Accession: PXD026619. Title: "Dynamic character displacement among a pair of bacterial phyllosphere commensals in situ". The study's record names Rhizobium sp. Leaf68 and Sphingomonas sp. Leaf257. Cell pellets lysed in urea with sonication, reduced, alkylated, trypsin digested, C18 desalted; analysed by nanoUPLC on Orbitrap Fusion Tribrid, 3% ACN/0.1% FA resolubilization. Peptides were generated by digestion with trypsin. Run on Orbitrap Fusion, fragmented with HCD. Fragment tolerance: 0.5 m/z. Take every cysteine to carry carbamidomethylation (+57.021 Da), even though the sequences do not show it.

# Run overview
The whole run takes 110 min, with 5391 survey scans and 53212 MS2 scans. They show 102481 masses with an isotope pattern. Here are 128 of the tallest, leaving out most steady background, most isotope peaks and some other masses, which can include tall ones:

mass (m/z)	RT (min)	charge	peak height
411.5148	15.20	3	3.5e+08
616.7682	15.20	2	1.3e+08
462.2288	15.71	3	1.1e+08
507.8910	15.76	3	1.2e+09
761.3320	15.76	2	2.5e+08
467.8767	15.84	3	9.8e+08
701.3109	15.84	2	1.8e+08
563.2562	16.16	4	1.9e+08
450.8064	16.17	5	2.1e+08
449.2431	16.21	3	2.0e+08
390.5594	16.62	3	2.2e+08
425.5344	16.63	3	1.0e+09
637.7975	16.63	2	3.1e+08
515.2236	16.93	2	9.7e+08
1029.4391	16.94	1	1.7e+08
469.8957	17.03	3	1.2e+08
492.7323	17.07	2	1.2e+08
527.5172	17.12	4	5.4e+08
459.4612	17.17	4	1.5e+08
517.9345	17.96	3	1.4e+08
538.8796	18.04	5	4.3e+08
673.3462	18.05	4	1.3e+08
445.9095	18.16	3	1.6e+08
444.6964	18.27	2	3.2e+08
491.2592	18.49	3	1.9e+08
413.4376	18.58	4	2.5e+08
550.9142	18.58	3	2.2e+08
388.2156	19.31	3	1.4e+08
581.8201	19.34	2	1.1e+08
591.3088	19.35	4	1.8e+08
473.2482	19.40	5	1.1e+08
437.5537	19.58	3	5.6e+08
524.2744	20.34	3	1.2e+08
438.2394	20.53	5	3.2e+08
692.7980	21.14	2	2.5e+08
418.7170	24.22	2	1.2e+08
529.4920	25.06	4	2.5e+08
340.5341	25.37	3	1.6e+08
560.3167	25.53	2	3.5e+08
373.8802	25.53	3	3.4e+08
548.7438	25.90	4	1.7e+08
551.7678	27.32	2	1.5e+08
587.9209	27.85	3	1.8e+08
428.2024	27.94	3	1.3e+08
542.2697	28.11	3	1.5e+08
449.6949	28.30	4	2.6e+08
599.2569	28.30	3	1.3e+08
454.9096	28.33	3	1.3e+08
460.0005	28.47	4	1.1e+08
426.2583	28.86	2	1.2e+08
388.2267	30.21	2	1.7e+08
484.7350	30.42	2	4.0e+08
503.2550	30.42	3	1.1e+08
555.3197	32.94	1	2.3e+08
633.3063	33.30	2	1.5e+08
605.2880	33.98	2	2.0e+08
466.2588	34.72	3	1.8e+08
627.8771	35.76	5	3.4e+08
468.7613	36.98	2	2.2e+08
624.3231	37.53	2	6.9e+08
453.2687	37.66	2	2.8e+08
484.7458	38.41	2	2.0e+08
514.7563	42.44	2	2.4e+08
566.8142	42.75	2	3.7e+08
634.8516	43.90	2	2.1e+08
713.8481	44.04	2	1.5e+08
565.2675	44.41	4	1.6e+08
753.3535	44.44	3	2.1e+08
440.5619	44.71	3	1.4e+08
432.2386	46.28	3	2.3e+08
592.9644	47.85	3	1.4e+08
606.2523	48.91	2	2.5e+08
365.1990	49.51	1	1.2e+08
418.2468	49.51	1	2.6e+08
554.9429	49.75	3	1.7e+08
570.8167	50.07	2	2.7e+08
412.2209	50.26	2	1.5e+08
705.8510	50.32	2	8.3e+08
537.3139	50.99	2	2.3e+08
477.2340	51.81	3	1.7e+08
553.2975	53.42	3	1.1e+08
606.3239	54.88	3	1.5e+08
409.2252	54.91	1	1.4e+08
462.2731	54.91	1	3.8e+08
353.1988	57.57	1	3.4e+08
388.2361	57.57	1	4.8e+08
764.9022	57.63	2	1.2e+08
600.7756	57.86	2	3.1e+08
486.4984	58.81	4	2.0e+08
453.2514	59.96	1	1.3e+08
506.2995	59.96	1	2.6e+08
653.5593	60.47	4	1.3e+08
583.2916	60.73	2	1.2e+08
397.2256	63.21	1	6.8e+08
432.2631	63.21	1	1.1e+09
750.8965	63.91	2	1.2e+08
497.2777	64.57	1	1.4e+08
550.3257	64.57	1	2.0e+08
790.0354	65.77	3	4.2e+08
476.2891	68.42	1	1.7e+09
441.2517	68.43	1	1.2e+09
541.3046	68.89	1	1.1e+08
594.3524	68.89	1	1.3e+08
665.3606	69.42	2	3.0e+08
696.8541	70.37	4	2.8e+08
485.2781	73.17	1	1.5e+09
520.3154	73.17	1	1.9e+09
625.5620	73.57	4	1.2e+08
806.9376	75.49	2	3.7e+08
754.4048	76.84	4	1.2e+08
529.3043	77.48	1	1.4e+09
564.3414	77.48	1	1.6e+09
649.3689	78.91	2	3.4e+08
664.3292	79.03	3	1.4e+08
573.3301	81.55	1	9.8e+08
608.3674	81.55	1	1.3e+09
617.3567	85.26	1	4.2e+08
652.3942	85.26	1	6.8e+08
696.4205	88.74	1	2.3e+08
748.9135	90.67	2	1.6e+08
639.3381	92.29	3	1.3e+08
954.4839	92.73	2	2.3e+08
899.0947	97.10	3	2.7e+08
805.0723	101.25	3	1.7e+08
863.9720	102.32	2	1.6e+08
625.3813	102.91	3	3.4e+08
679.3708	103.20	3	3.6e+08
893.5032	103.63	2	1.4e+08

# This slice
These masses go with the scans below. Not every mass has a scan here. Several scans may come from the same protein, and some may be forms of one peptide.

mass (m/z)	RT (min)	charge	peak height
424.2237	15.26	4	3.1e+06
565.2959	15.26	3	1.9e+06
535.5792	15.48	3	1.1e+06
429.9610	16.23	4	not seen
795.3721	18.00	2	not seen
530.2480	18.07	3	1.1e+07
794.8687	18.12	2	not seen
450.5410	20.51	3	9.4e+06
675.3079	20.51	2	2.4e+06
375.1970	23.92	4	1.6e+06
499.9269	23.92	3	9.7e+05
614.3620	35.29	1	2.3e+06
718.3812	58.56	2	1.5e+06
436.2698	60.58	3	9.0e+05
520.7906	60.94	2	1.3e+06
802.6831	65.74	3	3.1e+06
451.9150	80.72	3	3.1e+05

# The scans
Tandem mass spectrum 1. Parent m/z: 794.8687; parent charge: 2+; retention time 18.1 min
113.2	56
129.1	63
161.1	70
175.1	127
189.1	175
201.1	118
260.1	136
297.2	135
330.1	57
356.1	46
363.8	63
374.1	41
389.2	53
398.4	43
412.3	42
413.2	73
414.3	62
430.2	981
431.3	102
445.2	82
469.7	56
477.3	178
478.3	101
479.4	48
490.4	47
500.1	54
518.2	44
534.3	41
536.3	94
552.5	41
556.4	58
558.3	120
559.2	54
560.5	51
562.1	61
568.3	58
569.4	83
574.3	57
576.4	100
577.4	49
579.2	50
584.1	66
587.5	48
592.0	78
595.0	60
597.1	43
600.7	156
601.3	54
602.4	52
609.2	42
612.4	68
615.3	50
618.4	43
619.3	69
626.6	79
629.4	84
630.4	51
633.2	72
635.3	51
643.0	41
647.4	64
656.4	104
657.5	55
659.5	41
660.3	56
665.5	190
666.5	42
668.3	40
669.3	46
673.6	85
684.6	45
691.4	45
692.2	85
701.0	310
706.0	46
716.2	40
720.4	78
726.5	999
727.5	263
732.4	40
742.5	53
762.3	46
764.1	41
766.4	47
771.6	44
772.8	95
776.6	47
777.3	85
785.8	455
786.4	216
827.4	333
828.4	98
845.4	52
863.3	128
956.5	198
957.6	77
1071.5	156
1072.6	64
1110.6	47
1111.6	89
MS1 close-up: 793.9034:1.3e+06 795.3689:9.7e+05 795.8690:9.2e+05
Annotated peaks:
mz,ion
175.1,y1 +R
430.2,y4 +PSA
558.3,y5 +K
629.4,y6 +A
726.5,y7 +P
827.4,y8 +T
956.5,y9 +E
1071.5,y10 +D
536.3,y10²⁺
665.5,y12²⁺ +EE
701.0,y13²⁺ +A
189.1,b2 +GM
260.1,b3 +A
389.2,b4 +E
518.2,b5 +E
633.2,b6 +D
762.3,b7 +E
863.3,b8 +T
412.3,y4-H2O
413.2,y4-NH3
612.4,y6-NH3
656.4,y12-H2O²⁺
500.1,b5-H2O
615.3,b6-H2O
845.4,b8-H2O
161.1,a2
785.8,precursor-H2O²⁺
431.3,y4 M+1
559.2,y5 M+1
727.5,y7 M+1
828.4,y8 M+1
957.6,y9 M+1
1072.6,y10 M+1
Call: GMAEEDETPAKPSAR
Assignment confidence: near certain, 99%
Source protein: Sec-independent protein translocase protein TatA (tatA, A0ABU5LSF2, Sphingomonas sanguinis)

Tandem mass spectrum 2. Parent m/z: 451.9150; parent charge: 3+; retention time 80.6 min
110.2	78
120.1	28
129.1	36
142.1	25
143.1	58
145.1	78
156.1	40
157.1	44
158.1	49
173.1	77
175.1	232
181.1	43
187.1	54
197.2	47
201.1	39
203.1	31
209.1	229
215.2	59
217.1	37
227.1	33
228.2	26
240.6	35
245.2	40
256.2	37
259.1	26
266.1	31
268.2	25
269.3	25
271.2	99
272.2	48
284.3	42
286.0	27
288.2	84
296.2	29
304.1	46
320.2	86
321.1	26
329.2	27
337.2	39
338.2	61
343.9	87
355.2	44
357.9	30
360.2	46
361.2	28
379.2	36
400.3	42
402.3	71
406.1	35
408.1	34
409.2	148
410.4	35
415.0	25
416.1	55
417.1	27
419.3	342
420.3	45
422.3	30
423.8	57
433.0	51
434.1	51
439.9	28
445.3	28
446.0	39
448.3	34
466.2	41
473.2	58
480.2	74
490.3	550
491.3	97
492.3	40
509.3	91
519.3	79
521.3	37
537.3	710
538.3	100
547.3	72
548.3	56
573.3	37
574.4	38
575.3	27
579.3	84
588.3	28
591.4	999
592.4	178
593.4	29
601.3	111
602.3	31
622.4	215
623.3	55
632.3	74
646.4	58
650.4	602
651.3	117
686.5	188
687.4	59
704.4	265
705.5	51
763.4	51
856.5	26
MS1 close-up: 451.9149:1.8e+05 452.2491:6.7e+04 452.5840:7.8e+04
Annotated peaks:
mz,ion
175.1,y1 +R
288.2,y2 +L
419.3,y3 +M
490.3,y4 +A
591.4,y5 +T
704.4,y6 +L
209.1,b2 +HA
338.2,b3 +E
409.2,b4 +A
480.2,b5 +A
537.3,b6 +G
650.4,b7 +L
763.4,b8 +L
271.2,y2-NH3
686.5,y6-H2O
343.9,y6-H2O²⁺
320.2,b3-H2O
181.1,a2
420.3,y3 M+1
491.3,y4 M+1
538.3,b6 M+1
592.4,y5 M+1
651.3,b7 M+1
705.5,y6 M+1
Call: HAEAAGLLTAMLR
Assignment confidence: near certain, 99%
Source protein: PEP-CTERM sorting domain-containing protein (N4G62_00395, A0ABU5LKM4, Sphingomonas sanguinis)

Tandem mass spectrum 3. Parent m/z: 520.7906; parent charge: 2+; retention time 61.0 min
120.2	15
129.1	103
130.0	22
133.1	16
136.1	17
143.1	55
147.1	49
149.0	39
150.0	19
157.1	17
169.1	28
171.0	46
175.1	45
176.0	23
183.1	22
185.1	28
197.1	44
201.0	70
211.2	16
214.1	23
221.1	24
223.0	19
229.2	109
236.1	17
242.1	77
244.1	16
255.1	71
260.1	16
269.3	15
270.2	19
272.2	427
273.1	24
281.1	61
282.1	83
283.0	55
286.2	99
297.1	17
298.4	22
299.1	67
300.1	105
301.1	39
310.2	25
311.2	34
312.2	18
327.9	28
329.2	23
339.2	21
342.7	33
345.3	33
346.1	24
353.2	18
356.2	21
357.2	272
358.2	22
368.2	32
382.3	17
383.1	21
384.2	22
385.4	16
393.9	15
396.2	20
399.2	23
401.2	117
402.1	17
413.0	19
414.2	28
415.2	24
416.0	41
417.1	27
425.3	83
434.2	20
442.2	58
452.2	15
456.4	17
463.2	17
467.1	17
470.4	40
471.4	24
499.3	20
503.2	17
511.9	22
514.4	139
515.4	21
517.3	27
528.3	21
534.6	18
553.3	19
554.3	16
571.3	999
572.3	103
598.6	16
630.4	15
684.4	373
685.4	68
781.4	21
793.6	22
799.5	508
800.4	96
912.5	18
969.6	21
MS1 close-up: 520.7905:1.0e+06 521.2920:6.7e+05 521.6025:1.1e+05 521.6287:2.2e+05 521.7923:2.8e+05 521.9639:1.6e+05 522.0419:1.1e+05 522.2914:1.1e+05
Annotated peaks:
mz,ion
175.1,y1 +R
272.2,y2 +P
401.2,y3 +E
514.4,y4 +L
571.3,y5 +G
286.2,y5²⁺
684.4,y6 +L
799.5,y7 +D
969.6,y9 +GI
129.1,b2 +AG
242.1,b3 +I
357.2,b4 +D
470.4,b5 +L
255.1,y2-NH3
384.2,y3-NH3
781.4,y7-H2O
339.2,b4-H2O
214.1,a3
329.2,a4
499.3,a6
358.2,b4 M+1
402.1,y3 M+1
515.4,y4 M+1
572.3,y5 M+1
685.4,y6 M+1
800.4,y7 M+1
Call: AGIDLGLEPR
Assignment confidence: near certain, 99%
Source protein: PEP-CTERM sorting domain-containing protein (N4G62_00395, A0ABU5LKM4, Sphingomonas sanguinis)

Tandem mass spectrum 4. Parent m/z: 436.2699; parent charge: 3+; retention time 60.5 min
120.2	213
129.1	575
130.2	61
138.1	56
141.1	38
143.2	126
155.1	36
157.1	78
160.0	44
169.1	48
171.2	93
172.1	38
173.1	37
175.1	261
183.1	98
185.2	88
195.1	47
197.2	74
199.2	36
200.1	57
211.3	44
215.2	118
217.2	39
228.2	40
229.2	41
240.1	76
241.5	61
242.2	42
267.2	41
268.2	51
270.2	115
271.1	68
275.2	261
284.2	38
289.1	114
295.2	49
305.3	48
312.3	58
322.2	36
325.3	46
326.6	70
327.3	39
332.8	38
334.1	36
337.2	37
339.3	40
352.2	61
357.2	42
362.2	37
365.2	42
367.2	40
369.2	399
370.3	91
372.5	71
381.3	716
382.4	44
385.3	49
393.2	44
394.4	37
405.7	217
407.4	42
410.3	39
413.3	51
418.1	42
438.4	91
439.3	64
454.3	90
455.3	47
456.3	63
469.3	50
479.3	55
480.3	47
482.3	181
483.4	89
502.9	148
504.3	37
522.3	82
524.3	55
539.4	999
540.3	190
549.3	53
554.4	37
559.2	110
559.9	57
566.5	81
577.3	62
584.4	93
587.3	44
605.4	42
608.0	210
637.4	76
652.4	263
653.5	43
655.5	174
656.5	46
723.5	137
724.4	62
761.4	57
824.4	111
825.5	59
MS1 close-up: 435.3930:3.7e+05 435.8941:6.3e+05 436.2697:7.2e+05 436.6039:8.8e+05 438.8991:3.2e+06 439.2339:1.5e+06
Annotated peaks:
mz,ion
175.1,y1 +R
312.3,y2 +H
369.2,y3 +G
185.2,y3²⁺
482.3,y4 +L
539.4,y5 +G
652.4,y6 +L
723.5,y7 +A
824.4,y8 +T
200.1,b2 +AK
129.1,b3²⁺ +G
584.4,b6 +LLT
655.5,b7 +A
522.3,y5-NH3
183.1,b2-NH3
229.2,a3
540.3,y5 M+1
653.5,y6 M+1
656.5,b7 M+1
724.4,y7 M+1
Call: AKGLLTALGLGHR
Assignment confidence: near certain, 99%
Source protein: ABC transporter ATP-binding protein (N4G62_06615, A0ABU5LP30, Sphingomonas sanguinis)

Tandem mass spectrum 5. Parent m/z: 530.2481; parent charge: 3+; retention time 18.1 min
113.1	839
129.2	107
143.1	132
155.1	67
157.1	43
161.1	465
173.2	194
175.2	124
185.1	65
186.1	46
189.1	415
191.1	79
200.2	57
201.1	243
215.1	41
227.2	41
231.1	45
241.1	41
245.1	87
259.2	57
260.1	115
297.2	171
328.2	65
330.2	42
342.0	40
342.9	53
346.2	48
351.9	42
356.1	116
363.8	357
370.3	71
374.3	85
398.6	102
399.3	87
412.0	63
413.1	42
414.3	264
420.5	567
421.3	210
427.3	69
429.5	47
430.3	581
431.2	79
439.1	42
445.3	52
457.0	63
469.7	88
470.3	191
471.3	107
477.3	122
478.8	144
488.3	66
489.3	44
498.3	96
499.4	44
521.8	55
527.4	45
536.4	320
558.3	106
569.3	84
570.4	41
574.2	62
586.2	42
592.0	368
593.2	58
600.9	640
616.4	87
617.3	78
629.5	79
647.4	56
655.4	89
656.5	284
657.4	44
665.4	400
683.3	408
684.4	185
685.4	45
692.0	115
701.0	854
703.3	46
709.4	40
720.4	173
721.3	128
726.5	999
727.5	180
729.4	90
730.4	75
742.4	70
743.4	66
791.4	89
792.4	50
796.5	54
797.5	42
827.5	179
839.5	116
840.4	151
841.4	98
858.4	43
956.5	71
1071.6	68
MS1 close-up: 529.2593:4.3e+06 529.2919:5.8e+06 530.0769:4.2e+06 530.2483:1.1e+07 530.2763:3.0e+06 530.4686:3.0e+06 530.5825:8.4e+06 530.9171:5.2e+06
The same neutral mass as scan 1, at another charge and at about the same time. Recurring here: scan 1's y6, y7, y8, y9, y10, y10²⁺, y12²⁺ and y13²⁺.
Annotated peaks:
mz,ion
175.2,y1 +R
430.3,y4 +PSA
558.3,y5 +K
629.5,y6 +A
726.5,y7 +P
363.8,y7²⁺
827.5,y8 +T
414.3,y8²⁺
956.5,y9 +E
478.8,y9²⁺
1071.6,y10 +D
536.4,y10²⁺
600.9,y11²⁺ +E
665.4,y12²⁺ +E
701.0,y13²⁺ +A
189.1,b2 +GM
260.1,b3 +A
656.5,y12-H2O²⁺
692.0,y13-H2O²⁺
161.1,a2
431.2,y4 M+1
727.5,y7 M+1
Call: GMAEEDETPAKPSAR
Assignment confidence: near certain, 99%
Source protein: Sec-independent protein translocase protein TatA (tatA, A0ABU5LSF2, Sphingomonas sanguinis)

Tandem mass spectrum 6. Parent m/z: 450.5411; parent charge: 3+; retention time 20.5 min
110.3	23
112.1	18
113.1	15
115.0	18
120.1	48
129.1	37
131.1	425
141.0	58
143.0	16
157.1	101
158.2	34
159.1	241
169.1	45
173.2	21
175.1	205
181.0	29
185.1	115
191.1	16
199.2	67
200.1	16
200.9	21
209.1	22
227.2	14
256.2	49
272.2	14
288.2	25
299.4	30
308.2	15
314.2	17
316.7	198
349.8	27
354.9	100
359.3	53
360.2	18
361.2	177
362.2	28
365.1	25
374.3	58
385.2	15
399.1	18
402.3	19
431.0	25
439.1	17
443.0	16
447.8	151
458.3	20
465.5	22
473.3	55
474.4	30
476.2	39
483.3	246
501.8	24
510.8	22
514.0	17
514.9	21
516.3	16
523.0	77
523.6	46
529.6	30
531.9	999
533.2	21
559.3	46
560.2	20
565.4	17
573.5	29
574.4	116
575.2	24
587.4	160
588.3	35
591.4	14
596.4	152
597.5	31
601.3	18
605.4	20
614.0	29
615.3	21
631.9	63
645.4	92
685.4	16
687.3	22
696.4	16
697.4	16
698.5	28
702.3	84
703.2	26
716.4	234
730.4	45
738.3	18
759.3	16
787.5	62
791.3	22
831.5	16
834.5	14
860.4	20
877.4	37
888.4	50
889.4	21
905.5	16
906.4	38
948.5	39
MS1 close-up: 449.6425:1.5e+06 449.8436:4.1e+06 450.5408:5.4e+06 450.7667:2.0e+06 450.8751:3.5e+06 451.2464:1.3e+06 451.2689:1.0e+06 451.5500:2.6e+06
Annotated peaks:
mz,ion
175.1,y1 +R
361.2,y3 +GE
476.2,y4 +D
374.3,y6²⁺ +DR
447.8,y7²⁺ +F
483.3,y8²⁺ +A
531.9,y9²⁺ +P
354.9,y9³⁺
596.4,y10²⁺ +E
631.9,y11²⁺ +A
159.1,b2 +SA
288.2,b3 +E
157.1,y1-H2O
587.4,y10-H2O²⁺
141.0,b2-H2O
131.1,a2
316.7,y5²⁺ or y8-H2O³⁺
120.1,immonium F
362.2,y3 M+1
Call: SAEPAFDRDGER
Assignment confidence: near certain, 99%
Source protein: Sec-independent protein translocase protein TatA (tatA, A0ABU5LSF2, Sphingomonas sanguinis)

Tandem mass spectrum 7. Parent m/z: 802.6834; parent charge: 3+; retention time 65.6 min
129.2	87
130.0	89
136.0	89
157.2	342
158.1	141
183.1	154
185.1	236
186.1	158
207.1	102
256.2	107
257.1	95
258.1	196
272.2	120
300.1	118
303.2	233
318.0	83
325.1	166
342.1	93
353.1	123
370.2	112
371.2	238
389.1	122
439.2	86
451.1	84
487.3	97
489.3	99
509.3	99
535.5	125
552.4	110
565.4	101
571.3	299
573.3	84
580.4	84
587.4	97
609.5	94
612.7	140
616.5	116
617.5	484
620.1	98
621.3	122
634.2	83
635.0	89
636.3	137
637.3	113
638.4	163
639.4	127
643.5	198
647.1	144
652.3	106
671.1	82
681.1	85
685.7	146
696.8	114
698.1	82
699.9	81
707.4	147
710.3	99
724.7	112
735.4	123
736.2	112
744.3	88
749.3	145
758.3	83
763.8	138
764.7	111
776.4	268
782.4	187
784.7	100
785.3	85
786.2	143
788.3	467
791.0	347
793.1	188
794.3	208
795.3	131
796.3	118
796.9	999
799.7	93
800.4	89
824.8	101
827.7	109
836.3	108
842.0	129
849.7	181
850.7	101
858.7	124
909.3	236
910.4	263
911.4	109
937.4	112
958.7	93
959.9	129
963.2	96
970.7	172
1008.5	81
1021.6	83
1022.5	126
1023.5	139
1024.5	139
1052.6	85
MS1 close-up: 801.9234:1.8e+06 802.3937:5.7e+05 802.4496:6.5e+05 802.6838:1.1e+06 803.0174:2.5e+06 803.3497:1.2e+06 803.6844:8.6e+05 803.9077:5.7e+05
Annotated peaks: no ion series assigned
Call: not identified

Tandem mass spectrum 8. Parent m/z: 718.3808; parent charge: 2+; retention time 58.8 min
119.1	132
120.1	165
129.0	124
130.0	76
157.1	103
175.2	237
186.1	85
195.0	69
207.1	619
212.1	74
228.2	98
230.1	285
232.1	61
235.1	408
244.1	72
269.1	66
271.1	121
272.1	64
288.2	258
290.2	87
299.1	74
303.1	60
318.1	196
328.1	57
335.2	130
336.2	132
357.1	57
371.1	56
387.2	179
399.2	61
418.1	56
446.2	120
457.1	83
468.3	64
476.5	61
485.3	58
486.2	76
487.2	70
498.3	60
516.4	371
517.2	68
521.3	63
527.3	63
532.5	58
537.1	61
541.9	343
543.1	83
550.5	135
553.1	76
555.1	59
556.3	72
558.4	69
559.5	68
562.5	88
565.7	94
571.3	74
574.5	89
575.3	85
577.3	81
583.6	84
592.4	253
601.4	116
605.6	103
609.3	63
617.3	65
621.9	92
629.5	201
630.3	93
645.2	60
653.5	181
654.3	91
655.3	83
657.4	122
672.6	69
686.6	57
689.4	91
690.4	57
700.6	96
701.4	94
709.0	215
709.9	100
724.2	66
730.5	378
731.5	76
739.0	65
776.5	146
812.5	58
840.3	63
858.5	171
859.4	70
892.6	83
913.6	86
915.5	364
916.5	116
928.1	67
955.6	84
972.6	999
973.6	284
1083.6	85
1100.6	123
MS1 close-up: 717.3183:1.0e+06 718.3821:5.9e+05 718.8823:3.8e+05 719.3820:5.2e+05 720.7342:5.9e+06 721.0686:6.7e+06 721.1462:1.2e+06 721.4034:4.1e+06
Annotated peaks:
mz,ion
175.2,y1 +R
288.2,y2 +L
387.2,y3 +V
516.4,y4 +E
629.5,y5 +I
730.5,y6 +T
858.5,y7 +Q
915.5,y8 +G
972.6,y9 +G
1100.6,y10 +Q
601.4,y11²⁺ +T
235.1,b2 +SF
336.2,b3 +T
521.3,b5 +QG
157.1,y1-H2O
498.3,y4-H2O
1083.6,y10-NH3
541.9,y10-H2O²⁺
318.1,b3-H2O
446.2,b4-H2O
689.4,b7-NH3
207.1,a2
120.1,immonium F
517.2,y4 M+1
630.3,y5 M+1
731.5,y6 M+1
859.4,y7 M+1
916.5,y8 M+1
973.6,y9 M+1
Call: SFTQGGQTIEVLR
Assignment confidence: near certain, 99%
Source protein: ABC transporter ATP-binding protein (N4G62_06615, A0ABU5LP30, Sphingomonas sanguinis)

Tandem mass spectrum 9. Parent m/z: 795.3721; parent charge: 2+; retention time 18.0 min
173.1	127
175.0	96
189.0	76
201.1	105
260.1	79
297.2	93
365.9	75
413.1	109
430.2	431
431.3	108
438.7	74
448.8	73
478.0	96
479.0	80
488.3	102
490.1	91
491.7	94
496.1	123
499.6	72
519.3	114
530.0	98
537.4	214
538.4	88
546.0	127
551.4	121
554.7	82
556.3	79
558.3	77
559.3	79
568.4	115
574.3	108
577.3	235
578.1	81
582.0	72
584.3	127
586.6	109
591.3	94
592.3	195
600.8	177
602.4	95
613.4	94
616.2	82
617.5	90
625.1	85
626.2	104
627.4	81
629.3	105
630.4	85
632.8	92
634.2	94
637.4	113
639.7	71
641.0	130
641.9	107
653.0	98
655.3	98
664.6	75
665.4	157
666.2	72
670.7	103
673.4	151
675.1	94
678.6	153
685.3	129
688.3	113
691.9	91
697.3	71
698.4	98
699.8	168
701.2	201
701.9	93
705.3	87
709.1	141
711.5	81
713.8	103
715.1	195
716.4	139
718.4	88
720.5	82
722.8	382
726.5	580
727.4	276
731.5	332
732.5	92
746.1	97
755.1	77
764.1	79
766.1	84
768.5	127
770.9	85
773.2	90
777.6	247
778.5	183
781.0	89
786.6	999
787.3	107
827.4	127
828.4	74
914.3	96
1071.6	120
Annotated peaks:
mz,ion
175.0,y1 +R
430.2,y4 +PSA
558.3,y5 +K
629.3,y6 +A
726.5,y7 +P
827.4,y8 +T
1071.6,y10 +DE
189.0,b2 +GM
260.1,b3 +A
490.1,a5
431.3,y4 M+1
727.4,y7 M+1
828.4,y8 M+1
Call: GMAEEDETPAKPSAR via the M+1 peak
Assignment confidence: near certain, 99%
Source protein: Sec-independent protein translocase protein TatA (tatA, A0ABU5LSF2, Sphingomonas sanguinis)

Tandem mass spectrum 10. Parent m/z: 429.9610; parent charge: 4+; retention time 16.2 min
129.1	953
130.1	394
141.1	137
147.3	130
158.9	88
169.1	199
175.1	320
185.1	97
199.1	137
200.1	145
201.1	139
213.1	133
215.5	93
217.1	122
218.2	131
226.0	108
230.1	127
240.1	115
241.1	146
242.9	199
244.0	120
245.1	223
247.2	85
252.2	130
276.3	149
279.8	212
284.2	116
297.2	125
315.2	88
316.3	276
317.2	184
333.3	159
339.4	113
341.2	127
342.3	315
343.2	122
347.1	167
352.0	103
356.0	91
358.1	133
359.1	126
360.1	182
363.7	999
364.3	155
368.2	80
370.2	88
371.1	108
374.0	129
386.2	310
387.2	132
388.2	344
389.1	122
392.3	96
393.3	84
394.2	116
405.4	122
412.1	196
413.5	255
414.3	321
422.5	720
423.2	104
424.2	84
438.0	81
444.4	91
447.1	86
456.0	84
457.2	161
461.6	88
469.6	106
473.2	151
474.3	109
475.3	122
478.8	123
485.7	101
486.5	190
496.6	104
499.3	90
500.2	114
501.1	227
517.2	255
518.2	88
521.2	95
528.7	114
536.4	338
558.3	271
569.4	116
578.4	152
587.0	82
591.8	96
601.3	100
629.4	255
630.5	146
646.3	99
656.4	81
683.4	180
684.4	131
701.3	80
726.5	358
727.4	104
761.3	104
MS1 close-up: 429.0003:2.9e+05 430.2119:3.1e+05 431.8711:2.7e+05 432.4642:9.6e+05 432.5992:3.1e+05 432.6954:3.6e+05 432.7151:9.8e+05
Compared with scan 1, the neutral mass is about 128.09 Da heavier. The peaks in common include that scan's y1, y5, y6, y7 and y10²⁺. Moved by the same mass: scan 1's b3 to 388.2 (b4 here), b4 to 517.2 (b5 here), b5 to 646.3 (b6 here), b6 to 761.3 (b7 here).
Annotated peaks:
mz,ion
175.1,y1 +R
333.3,y3 +SA
558.3,y5 +KP
629.4,y6 +A
726.5,y7 +P
414.3,y8²⁺ +T
478.8,y9²⁺ +E
536.4,y10²⁺ +D
388.2,b4
517.2,b5 +E
646.3,b6 +E
761.3,b7 +D
169.1,b2-NH3
370.2,b4-H2O
500.2,b5-NH3
389.1,b4 M+1
518.2,b5 M+1
727.4,y7 M+1
Call: KGMAEEDETPAKPSAR
Assignment confidence: near certain, 99%
Source protein: Sec-independent protein translocase protein TatA (tatA, A0ABU5LSF2, Sphingomonas sanguinis)

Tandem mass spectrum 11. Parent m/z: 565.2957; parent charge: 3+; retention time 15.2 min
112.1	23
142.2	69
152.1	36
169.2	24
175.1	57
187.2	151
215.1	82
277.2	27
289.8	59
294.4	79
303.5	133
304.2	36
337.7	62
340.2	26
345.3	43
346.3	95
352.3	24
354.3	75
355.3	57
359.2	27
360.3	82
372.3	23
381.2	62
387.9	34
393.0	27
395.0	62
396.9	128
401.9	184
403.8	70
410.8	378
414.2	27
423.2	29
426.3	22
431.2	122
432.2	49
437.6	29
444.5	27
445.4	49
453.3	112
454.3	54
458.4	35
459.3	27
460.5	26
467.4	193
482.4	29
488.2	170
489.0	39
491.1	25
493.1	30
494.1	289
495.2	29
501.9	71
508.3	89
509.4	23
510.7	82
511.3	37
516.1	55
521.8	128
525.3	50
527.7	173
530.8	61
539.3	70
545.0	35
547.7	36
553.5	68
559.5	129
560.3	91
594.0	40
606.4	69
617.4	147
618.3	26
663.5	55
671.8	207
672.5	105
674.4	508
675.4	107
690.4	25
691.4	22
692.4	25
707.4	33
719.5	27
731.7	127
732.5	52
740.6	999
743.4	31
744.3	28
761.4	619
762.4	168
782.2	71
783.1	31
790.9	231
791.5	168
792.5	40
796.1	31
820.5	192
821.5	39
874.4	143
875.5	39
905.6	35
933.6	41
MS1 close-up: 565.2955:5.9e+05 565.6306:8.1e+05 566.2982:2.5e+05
Annotated peaks:
mz,ion
175.1,y1 +R
431.2,y3 +QQ
560.3,y4 +E
617.4,y5 +G
674.4,y6 +G
761.4,y7 +S
381.2,y7²⁺
874.4,y8 +L
671.8,y12²⁺
740.6,y13²⁺ +H
494.1,y13³⁺
790.9,y14²⁺ +T
527.7,y14³⁺
215.1,b2 +LT
352.3,b3 +H
508.3,b4 +R
303.5,b5²⁺ +P
692.4,b6 +S
820.5,b7 +Q
410.8,b7²⁺
933.6,b8 +L
467.4,b8²⁺
510.7,b9²⁺ +S
539.3,b10²⁺ +G
401.9,b7-H2O²⁺
187.2,a2
432.2,y3 M+1
509.4,b4 M+1
618.3,y5 M+1
762.4,y7 M+1
821.5,b7 M+1
875.5,y8 M+1
Call: LTHRPSQLSGGEQQR
Assignment confidence: near certain, 99%
Source protein: ABC transporter ATP-binding protein (N4G62_06615, A0ABU5LP30, Sphingomonas sanguinis)

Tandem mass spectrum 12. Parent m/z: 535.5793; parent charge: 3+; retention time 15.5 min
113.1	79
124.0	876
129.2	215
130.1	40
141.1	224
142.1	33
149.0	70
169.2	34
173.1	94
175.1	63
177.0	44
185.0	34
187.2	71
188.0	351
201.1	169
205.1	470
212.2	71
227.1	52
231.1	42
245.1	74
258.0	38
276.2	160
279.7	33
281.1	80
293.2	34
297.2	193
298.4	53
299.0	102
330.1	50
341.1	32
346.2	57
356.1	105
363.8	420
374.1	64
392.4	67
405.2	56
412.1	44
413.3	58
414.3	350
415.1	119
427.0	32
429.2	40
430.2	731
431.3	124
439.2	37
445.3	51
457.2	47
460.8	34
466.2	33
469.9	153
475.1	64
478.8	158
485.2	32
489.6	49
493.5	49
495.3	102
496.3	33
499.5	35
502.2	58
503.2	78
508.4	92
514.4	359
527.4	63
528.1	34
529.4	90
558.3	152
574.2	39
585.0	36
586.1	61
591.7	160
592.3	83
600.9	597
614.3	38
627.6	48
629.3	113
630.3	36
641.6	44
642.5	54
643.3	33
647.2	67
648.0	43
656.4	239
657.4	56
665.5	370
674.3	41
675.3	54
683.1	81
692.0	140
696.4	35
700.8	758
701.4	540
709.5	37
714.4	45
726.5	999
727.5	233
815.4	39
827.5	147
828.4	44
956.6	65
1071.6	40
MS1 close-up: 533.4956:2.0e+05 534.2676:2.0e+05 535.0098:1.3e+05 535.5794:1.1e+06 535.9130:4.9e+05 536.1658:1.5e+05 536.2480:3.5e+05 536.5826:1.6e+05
Compared with scan 1, the neutral mass is about 15.99 Da heavier. The peaks in common include scan 1's y5, y6, y7, y8, y9, y10, y12²⁺ and y13²⁺. Moved by the same mass: scan 1's b2 to 205.1, b3 to 276.2.
Annotated peaks:
mz,ion
175.1,y1 +R
430.2,y4 +PSA
558.3,y5 +K
629.3,y6 +A
726.5,y7 +P
363.8,y7²⁺
827.5,y8 +T
414.3,y8²⁺
956.6,y9 +E
478.8,y9²⁺
1071.6,y10 +D
600.9,y11²⁺ +E
665.5,y12²⁺ +E
700.8,y13²⁺ +A
205.1,b2 +GM(+15.99)
276.2,b3 +A
469.9,y9-H2O²⁺
656.4,y12-H2O²⁺
692.0,y13-H2O²⁺
431.3,y4 M+1
630.3,y6 M+1
727.5,y7 M+1
828.4,y8 M+1
Call: GM(+15.99)AEEDETPAKPSAR
Assignment confidence: near certain, 99%
Source protein: Sec-independent protein translocase protein TatA (tatA, A0ABU5LSF2, Sphingomonas sanguinis)

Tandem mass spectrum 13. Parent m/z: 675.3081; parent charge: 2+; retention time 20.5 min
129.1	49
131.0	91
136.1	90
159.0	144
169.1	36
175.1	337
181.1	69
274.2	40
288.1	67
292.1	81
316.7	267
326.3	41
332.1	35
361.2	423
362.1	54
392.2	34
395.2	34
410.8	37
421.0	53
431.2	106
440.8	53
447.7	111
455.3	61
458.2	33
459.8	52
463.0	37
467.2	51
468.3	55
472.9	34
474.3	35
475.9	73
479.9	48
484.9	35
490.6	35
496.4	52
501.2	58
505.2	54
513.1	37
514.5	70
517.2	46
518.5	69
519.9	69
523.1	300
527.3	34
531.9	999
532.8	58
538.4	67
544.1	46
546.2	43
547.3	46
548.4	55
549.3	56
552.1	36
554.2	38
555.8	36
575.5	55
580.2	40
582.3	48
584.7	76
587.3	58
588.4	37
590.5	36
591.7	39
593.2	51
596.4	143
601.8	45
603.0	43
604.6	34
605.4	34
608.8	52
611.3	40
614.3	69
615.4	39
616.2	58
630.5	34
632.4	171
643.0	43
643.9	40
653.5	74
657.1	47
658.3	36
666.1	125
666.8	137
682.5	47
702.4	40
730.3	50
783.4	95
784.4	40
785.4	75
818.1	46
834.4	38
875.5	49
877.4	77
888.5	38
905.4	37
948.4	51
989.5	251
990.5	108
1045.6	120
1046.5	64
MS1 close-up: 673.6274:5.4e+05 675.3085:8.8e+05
The same neutral mass as scan 6, at another charge and at about the same time. The peaks in common include scan 6's b2, b3, y1, y3, y7²⁺, y9²⁺ and y10²⁺.
Annotated peaks:
mz,ion
175.1,y1 +R
361.2,y3 +GE
632.4,y5 +RD
447.7,y7²⁺ +FD
531.9,y9²⁺ +PA
596.4,y10²⁺ +E
159.0,b2 +SA
288.1,b3 +E
989.5,b9
458.2,y4-H2O
614.3,y5-H2O
730.3,y6-NH3
877.4,y7-NH3
948.4,y8-NH3
131.0,a2
666.1,precursor-H2O²⁺
362.1,y3 M+1
990.5,b9 M+1
Call: SAEPAFDRDGER
Assignment confidence: near certain, 99%
Source protein: Sec-independent protein translocase protein TatA (tatA, A0ABU5LSF2, Sphingomonas sanguinis)

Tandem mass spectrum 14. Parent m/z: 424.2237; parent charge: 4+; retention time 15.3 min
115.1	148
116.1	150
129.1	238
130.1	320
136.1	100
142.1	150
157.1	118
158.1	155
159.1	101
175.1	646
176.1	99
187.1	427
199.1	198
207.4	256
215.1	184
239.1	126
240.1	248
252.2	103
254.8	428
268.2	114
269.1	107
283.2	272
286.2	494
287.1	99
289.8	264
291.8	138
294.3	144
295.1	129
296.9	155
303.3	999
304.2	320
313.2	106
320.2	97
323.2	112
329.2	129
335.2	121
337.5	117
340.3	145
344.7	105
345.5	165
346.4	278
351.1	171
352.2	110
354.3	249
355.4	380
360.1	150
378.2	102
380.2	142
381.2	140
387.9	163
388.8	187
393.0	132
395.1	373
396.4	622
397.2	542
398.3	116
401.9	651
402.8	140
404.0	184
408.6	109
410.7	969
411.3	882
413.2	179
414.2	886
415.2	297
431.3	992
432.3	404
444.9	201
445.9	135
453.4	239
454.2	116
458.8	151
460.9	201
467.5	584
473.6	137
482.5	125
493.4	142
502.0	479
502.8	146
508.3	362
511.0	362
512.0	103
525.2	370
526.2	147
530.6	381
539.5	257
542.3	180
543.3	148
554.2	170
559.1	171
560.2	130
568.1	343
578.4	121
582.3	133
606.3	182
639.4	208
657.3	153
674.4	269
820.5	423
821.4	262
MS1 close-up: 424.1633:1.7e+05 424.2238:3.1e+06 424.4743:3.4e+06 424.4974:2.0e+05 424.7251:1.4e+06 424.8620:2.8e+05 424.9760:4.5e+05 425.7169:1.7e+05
The same neutral mass as scan 11, at another charge and at about the same time. The peaks in common include that scan's b4, b7, b7²⁺, b8²⁺, b9²⁺, b10²⁺, y1 and y3.
Annotated peaks:
mz,ion
175.1,y1 +R
431.3,y3 +QQ
215.1,b2 +LT
508.3,b4 +HR
254.8,b4²⁺
820.5,b7 +PSQ
410.7,b7²⁺
467.5,b8²⁺ +L
511.0,b9²⁺ +S
539.5,b10²⁺ +G
568.1,b11²⁺ +G
158.1,y1-NH3
413.2,y3-H2O
542.3,y4-H2O
657.3,y6-NH3
187.1,a2
303.3,y2 or b5²⁺
674.4,y6 or b6-H2O
432.3,y3 M+1
821.4,b7 M+1
Call: LTHRPSQLSGGEQQR
Assignment confidence: near certain, 99%
Source protein: ABC transporter ATP-binding protein (N4G62_06615, A0ABU5LP30, Sphingomonas sanguinis)

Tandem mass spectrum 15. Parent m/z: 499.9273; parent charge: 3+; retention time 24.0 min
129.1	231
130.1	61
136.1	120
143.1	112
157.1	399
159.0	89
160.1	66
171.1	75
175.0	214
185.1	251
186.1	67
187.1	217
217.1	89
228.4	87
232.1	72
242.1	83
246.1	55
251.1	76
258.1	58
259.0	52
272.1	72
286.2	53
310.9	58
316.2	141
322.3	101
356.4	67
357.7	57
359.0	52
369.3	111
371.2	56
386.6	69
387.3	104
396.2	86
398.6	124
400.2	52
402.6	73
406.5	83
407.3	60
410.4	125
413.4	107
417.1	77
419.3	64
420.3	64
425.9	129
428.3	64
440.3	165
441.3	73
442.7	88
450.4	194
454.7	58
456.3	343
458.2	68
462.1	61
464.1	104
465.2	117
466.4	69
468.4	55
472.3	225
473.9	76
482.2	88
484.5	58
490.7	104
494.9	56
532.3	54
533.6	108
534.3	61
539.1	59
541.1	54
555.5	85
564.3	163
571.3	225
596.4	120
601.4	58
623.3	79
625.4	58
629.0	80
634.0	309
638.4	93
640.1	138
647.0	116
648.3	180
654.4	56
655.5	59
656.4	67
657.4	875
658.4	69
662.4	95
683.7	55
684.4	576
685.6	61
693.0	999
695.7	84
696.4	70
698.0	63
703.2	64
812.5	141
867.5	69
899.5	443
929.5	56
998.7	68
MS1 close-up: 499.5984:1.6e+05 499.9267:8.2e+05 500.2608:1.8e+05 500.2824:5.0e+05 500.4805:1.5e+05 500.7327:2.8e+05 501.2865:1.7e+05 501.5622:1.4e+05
Annotated peaks:
mz,ion
175.0,y1 +R
369.3,y3 +HG
456.3,y4 +S
571.3,y5 +D
684.4,y6 +L
812.5,y7 +K
899.5,y8 +S
450.4,y8²⁺
998.7,y9 +V
564.3,y10²⁺ +E
629.0,y11²⁺ +E
657.4,y12²⁺ +G
693.0,y13²⁺ +A
185.1,b2 +IA
371.2,b4 +GE
634.0,b12²⁺
662.4,b13²⁺ +G
555.5,y10-H2O²⁺
482.2,b5-H2O
472.3,a5
157.1,a2 or y1-H2O
685.6,y6 M+1
Call: IAGEEVSKLDSHGR
Assignment confidence: near certain, 99%
Source protein: ABC transporter ATP-binding protein (N4G62_06615, A0ABU5LP30, Sphingomonas sanguinis)

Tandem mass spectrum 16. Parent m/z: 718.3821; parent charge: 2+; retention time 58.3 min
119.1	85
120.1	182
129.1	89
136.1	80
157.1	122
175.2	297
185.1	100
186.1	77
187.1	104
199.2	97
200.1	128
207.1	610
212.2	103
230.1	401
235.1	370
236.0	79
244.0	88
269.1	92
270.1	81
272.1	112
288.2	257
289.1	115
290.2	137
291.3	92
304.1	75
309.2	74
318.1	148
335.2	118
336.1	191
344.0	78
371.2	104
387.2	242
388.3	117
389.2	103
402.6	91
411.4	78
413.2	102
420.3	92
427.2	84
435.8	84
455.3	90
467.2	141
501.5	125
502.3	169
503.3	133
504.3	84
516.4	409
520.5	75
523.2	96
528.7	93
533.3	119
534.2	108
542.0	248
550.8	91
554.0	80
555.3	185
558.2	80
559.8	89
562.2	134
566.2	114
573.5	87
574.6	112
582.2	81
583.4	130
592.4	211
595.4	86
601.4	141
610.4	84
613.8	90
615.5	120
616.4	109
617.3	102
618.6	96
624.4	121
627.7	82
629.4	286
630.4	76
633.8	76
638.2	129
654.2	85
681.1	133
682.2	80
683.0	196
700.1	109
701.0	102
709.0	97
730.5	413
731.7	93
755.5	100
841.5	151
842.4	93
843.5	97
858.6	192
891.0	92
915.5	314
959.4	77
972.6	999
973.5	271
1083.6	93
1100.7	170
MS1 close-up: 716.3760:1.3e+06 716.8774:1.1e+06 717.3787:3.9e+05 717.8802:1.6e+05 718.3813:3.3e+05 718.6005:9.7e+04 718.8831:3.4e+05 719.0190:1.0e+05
The same precursor as scan 8 and at about the same time. The peaks in common include that scan's y4, y5, y6, y7, y8, y9, y10 and y11²⁺.
Annotated peaks:
mz,ion
175.2,y1 +R
288.2,y2 +L
387.2,y3 +V
516.4,y4 +E
629.4,y5 +I
730.5,y6 +T
858.6,y7 +Q
915.5,y8 +G
972.6,y9 +G
1100.7,y10 +Q
601.4,y11²⁺ +T
235.1,b2 +SF
336.1,b3 +T
157.1,y1-H2O
841.5,y7-NH3
1083.6,y10-NH3
318.1,b3-H2O
207.1,a2
120.1,immonium F
630.4,y5 M+1
731.7,y6 M+1
842.4,y7-NH3 M+1
973.5,y9 M+1
Call: SFTQGGQTIEVLR
Assignment confidence: near certain, 99%
Source protein: ABC transporter ATP-binding protein (N4G62_06615, A0ABU5LP30, Sphingomonas sanguinis)

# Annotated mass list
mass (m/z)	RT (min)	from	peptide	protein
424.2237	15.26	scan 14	LTHRPSQLSGGEQQR	ABC transporter ATP-binding protein (A0ABU5LP30)
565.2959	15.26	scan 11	LTHRPSQLSGGEQQR	ABC transporter ATP-binding protein (A0ABU5LP30)
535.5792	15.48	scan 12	GM(+15.99)AEEDETPAKPSAR	tatA
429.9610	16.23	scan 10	KGMAEEDETPAKPSAR	tatA
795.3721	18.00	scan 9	GMAEEDETPAKPSAR via the M+1 peak	tatA
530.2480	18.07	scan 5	GMAEEDETPAKPSAR	tatA
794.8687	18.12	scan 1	GMAEEDETPAKPSAR	tatA
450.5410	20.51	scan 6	SAEPAFDRDGER	tatA
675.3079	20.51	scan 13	SAEPAFDRDGER	tatA
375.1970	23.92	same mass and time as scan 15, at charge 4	IAGEEVSKLDSHGR	ABC transporter ATP-binding protein (A0ABU5LP30)
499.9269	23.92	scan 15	IAGEEVSKLDSHGR	ABC transporter ATP-binding protein (A0ABU5LP30)
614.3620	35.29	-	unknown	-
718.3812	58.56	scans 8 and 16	SFTQGGQTIEVLR	ABC transporter ATP-binding protein (A0ABU5LP30)
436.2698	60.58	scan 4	AKGLLTALGLGHR	ABC transporter ATP-binding protein (A0ABU5LP30)
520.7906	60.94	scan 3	AGIDLGLEPR	PEP-CTERM sorting domain-containing protein (A0ABU5LKM4)
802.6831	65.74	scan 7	unknown	-
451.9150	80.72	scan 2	HAEAAGLLTAMLR	PEP-CTERM sorting domain-containing protein (A0ABU5LKM4)

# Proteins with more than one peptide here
- Scans 1, 5, 6, 9, 10, 12 and 13: 3 peptides of Sec-independent protein translocase protein TatA (tatA, A0ABU5LSF2, Sphingomonas sanguinis). These scans cover residues 41-56 and 62-73 of its 78 residues.
- Scans 2 and 3: 2 peptides of PEP-CTERM sorting domain-containing protein (N4G62_00395, A0ABU5LKM4, Sphingomonas sanguinis). These scans cover residues 124-136 and 261-270 of its 288 residues.
- Scans 4, 8, 11, 14, 15 and 16: 4 peptides of ABC transporter ATP-binding protein (N4G62_06615, A0ABU5LP30, Sphingomonas sanguinis). These scans cover residues 22-34, 76-89 and 134-161 of its 232 residues.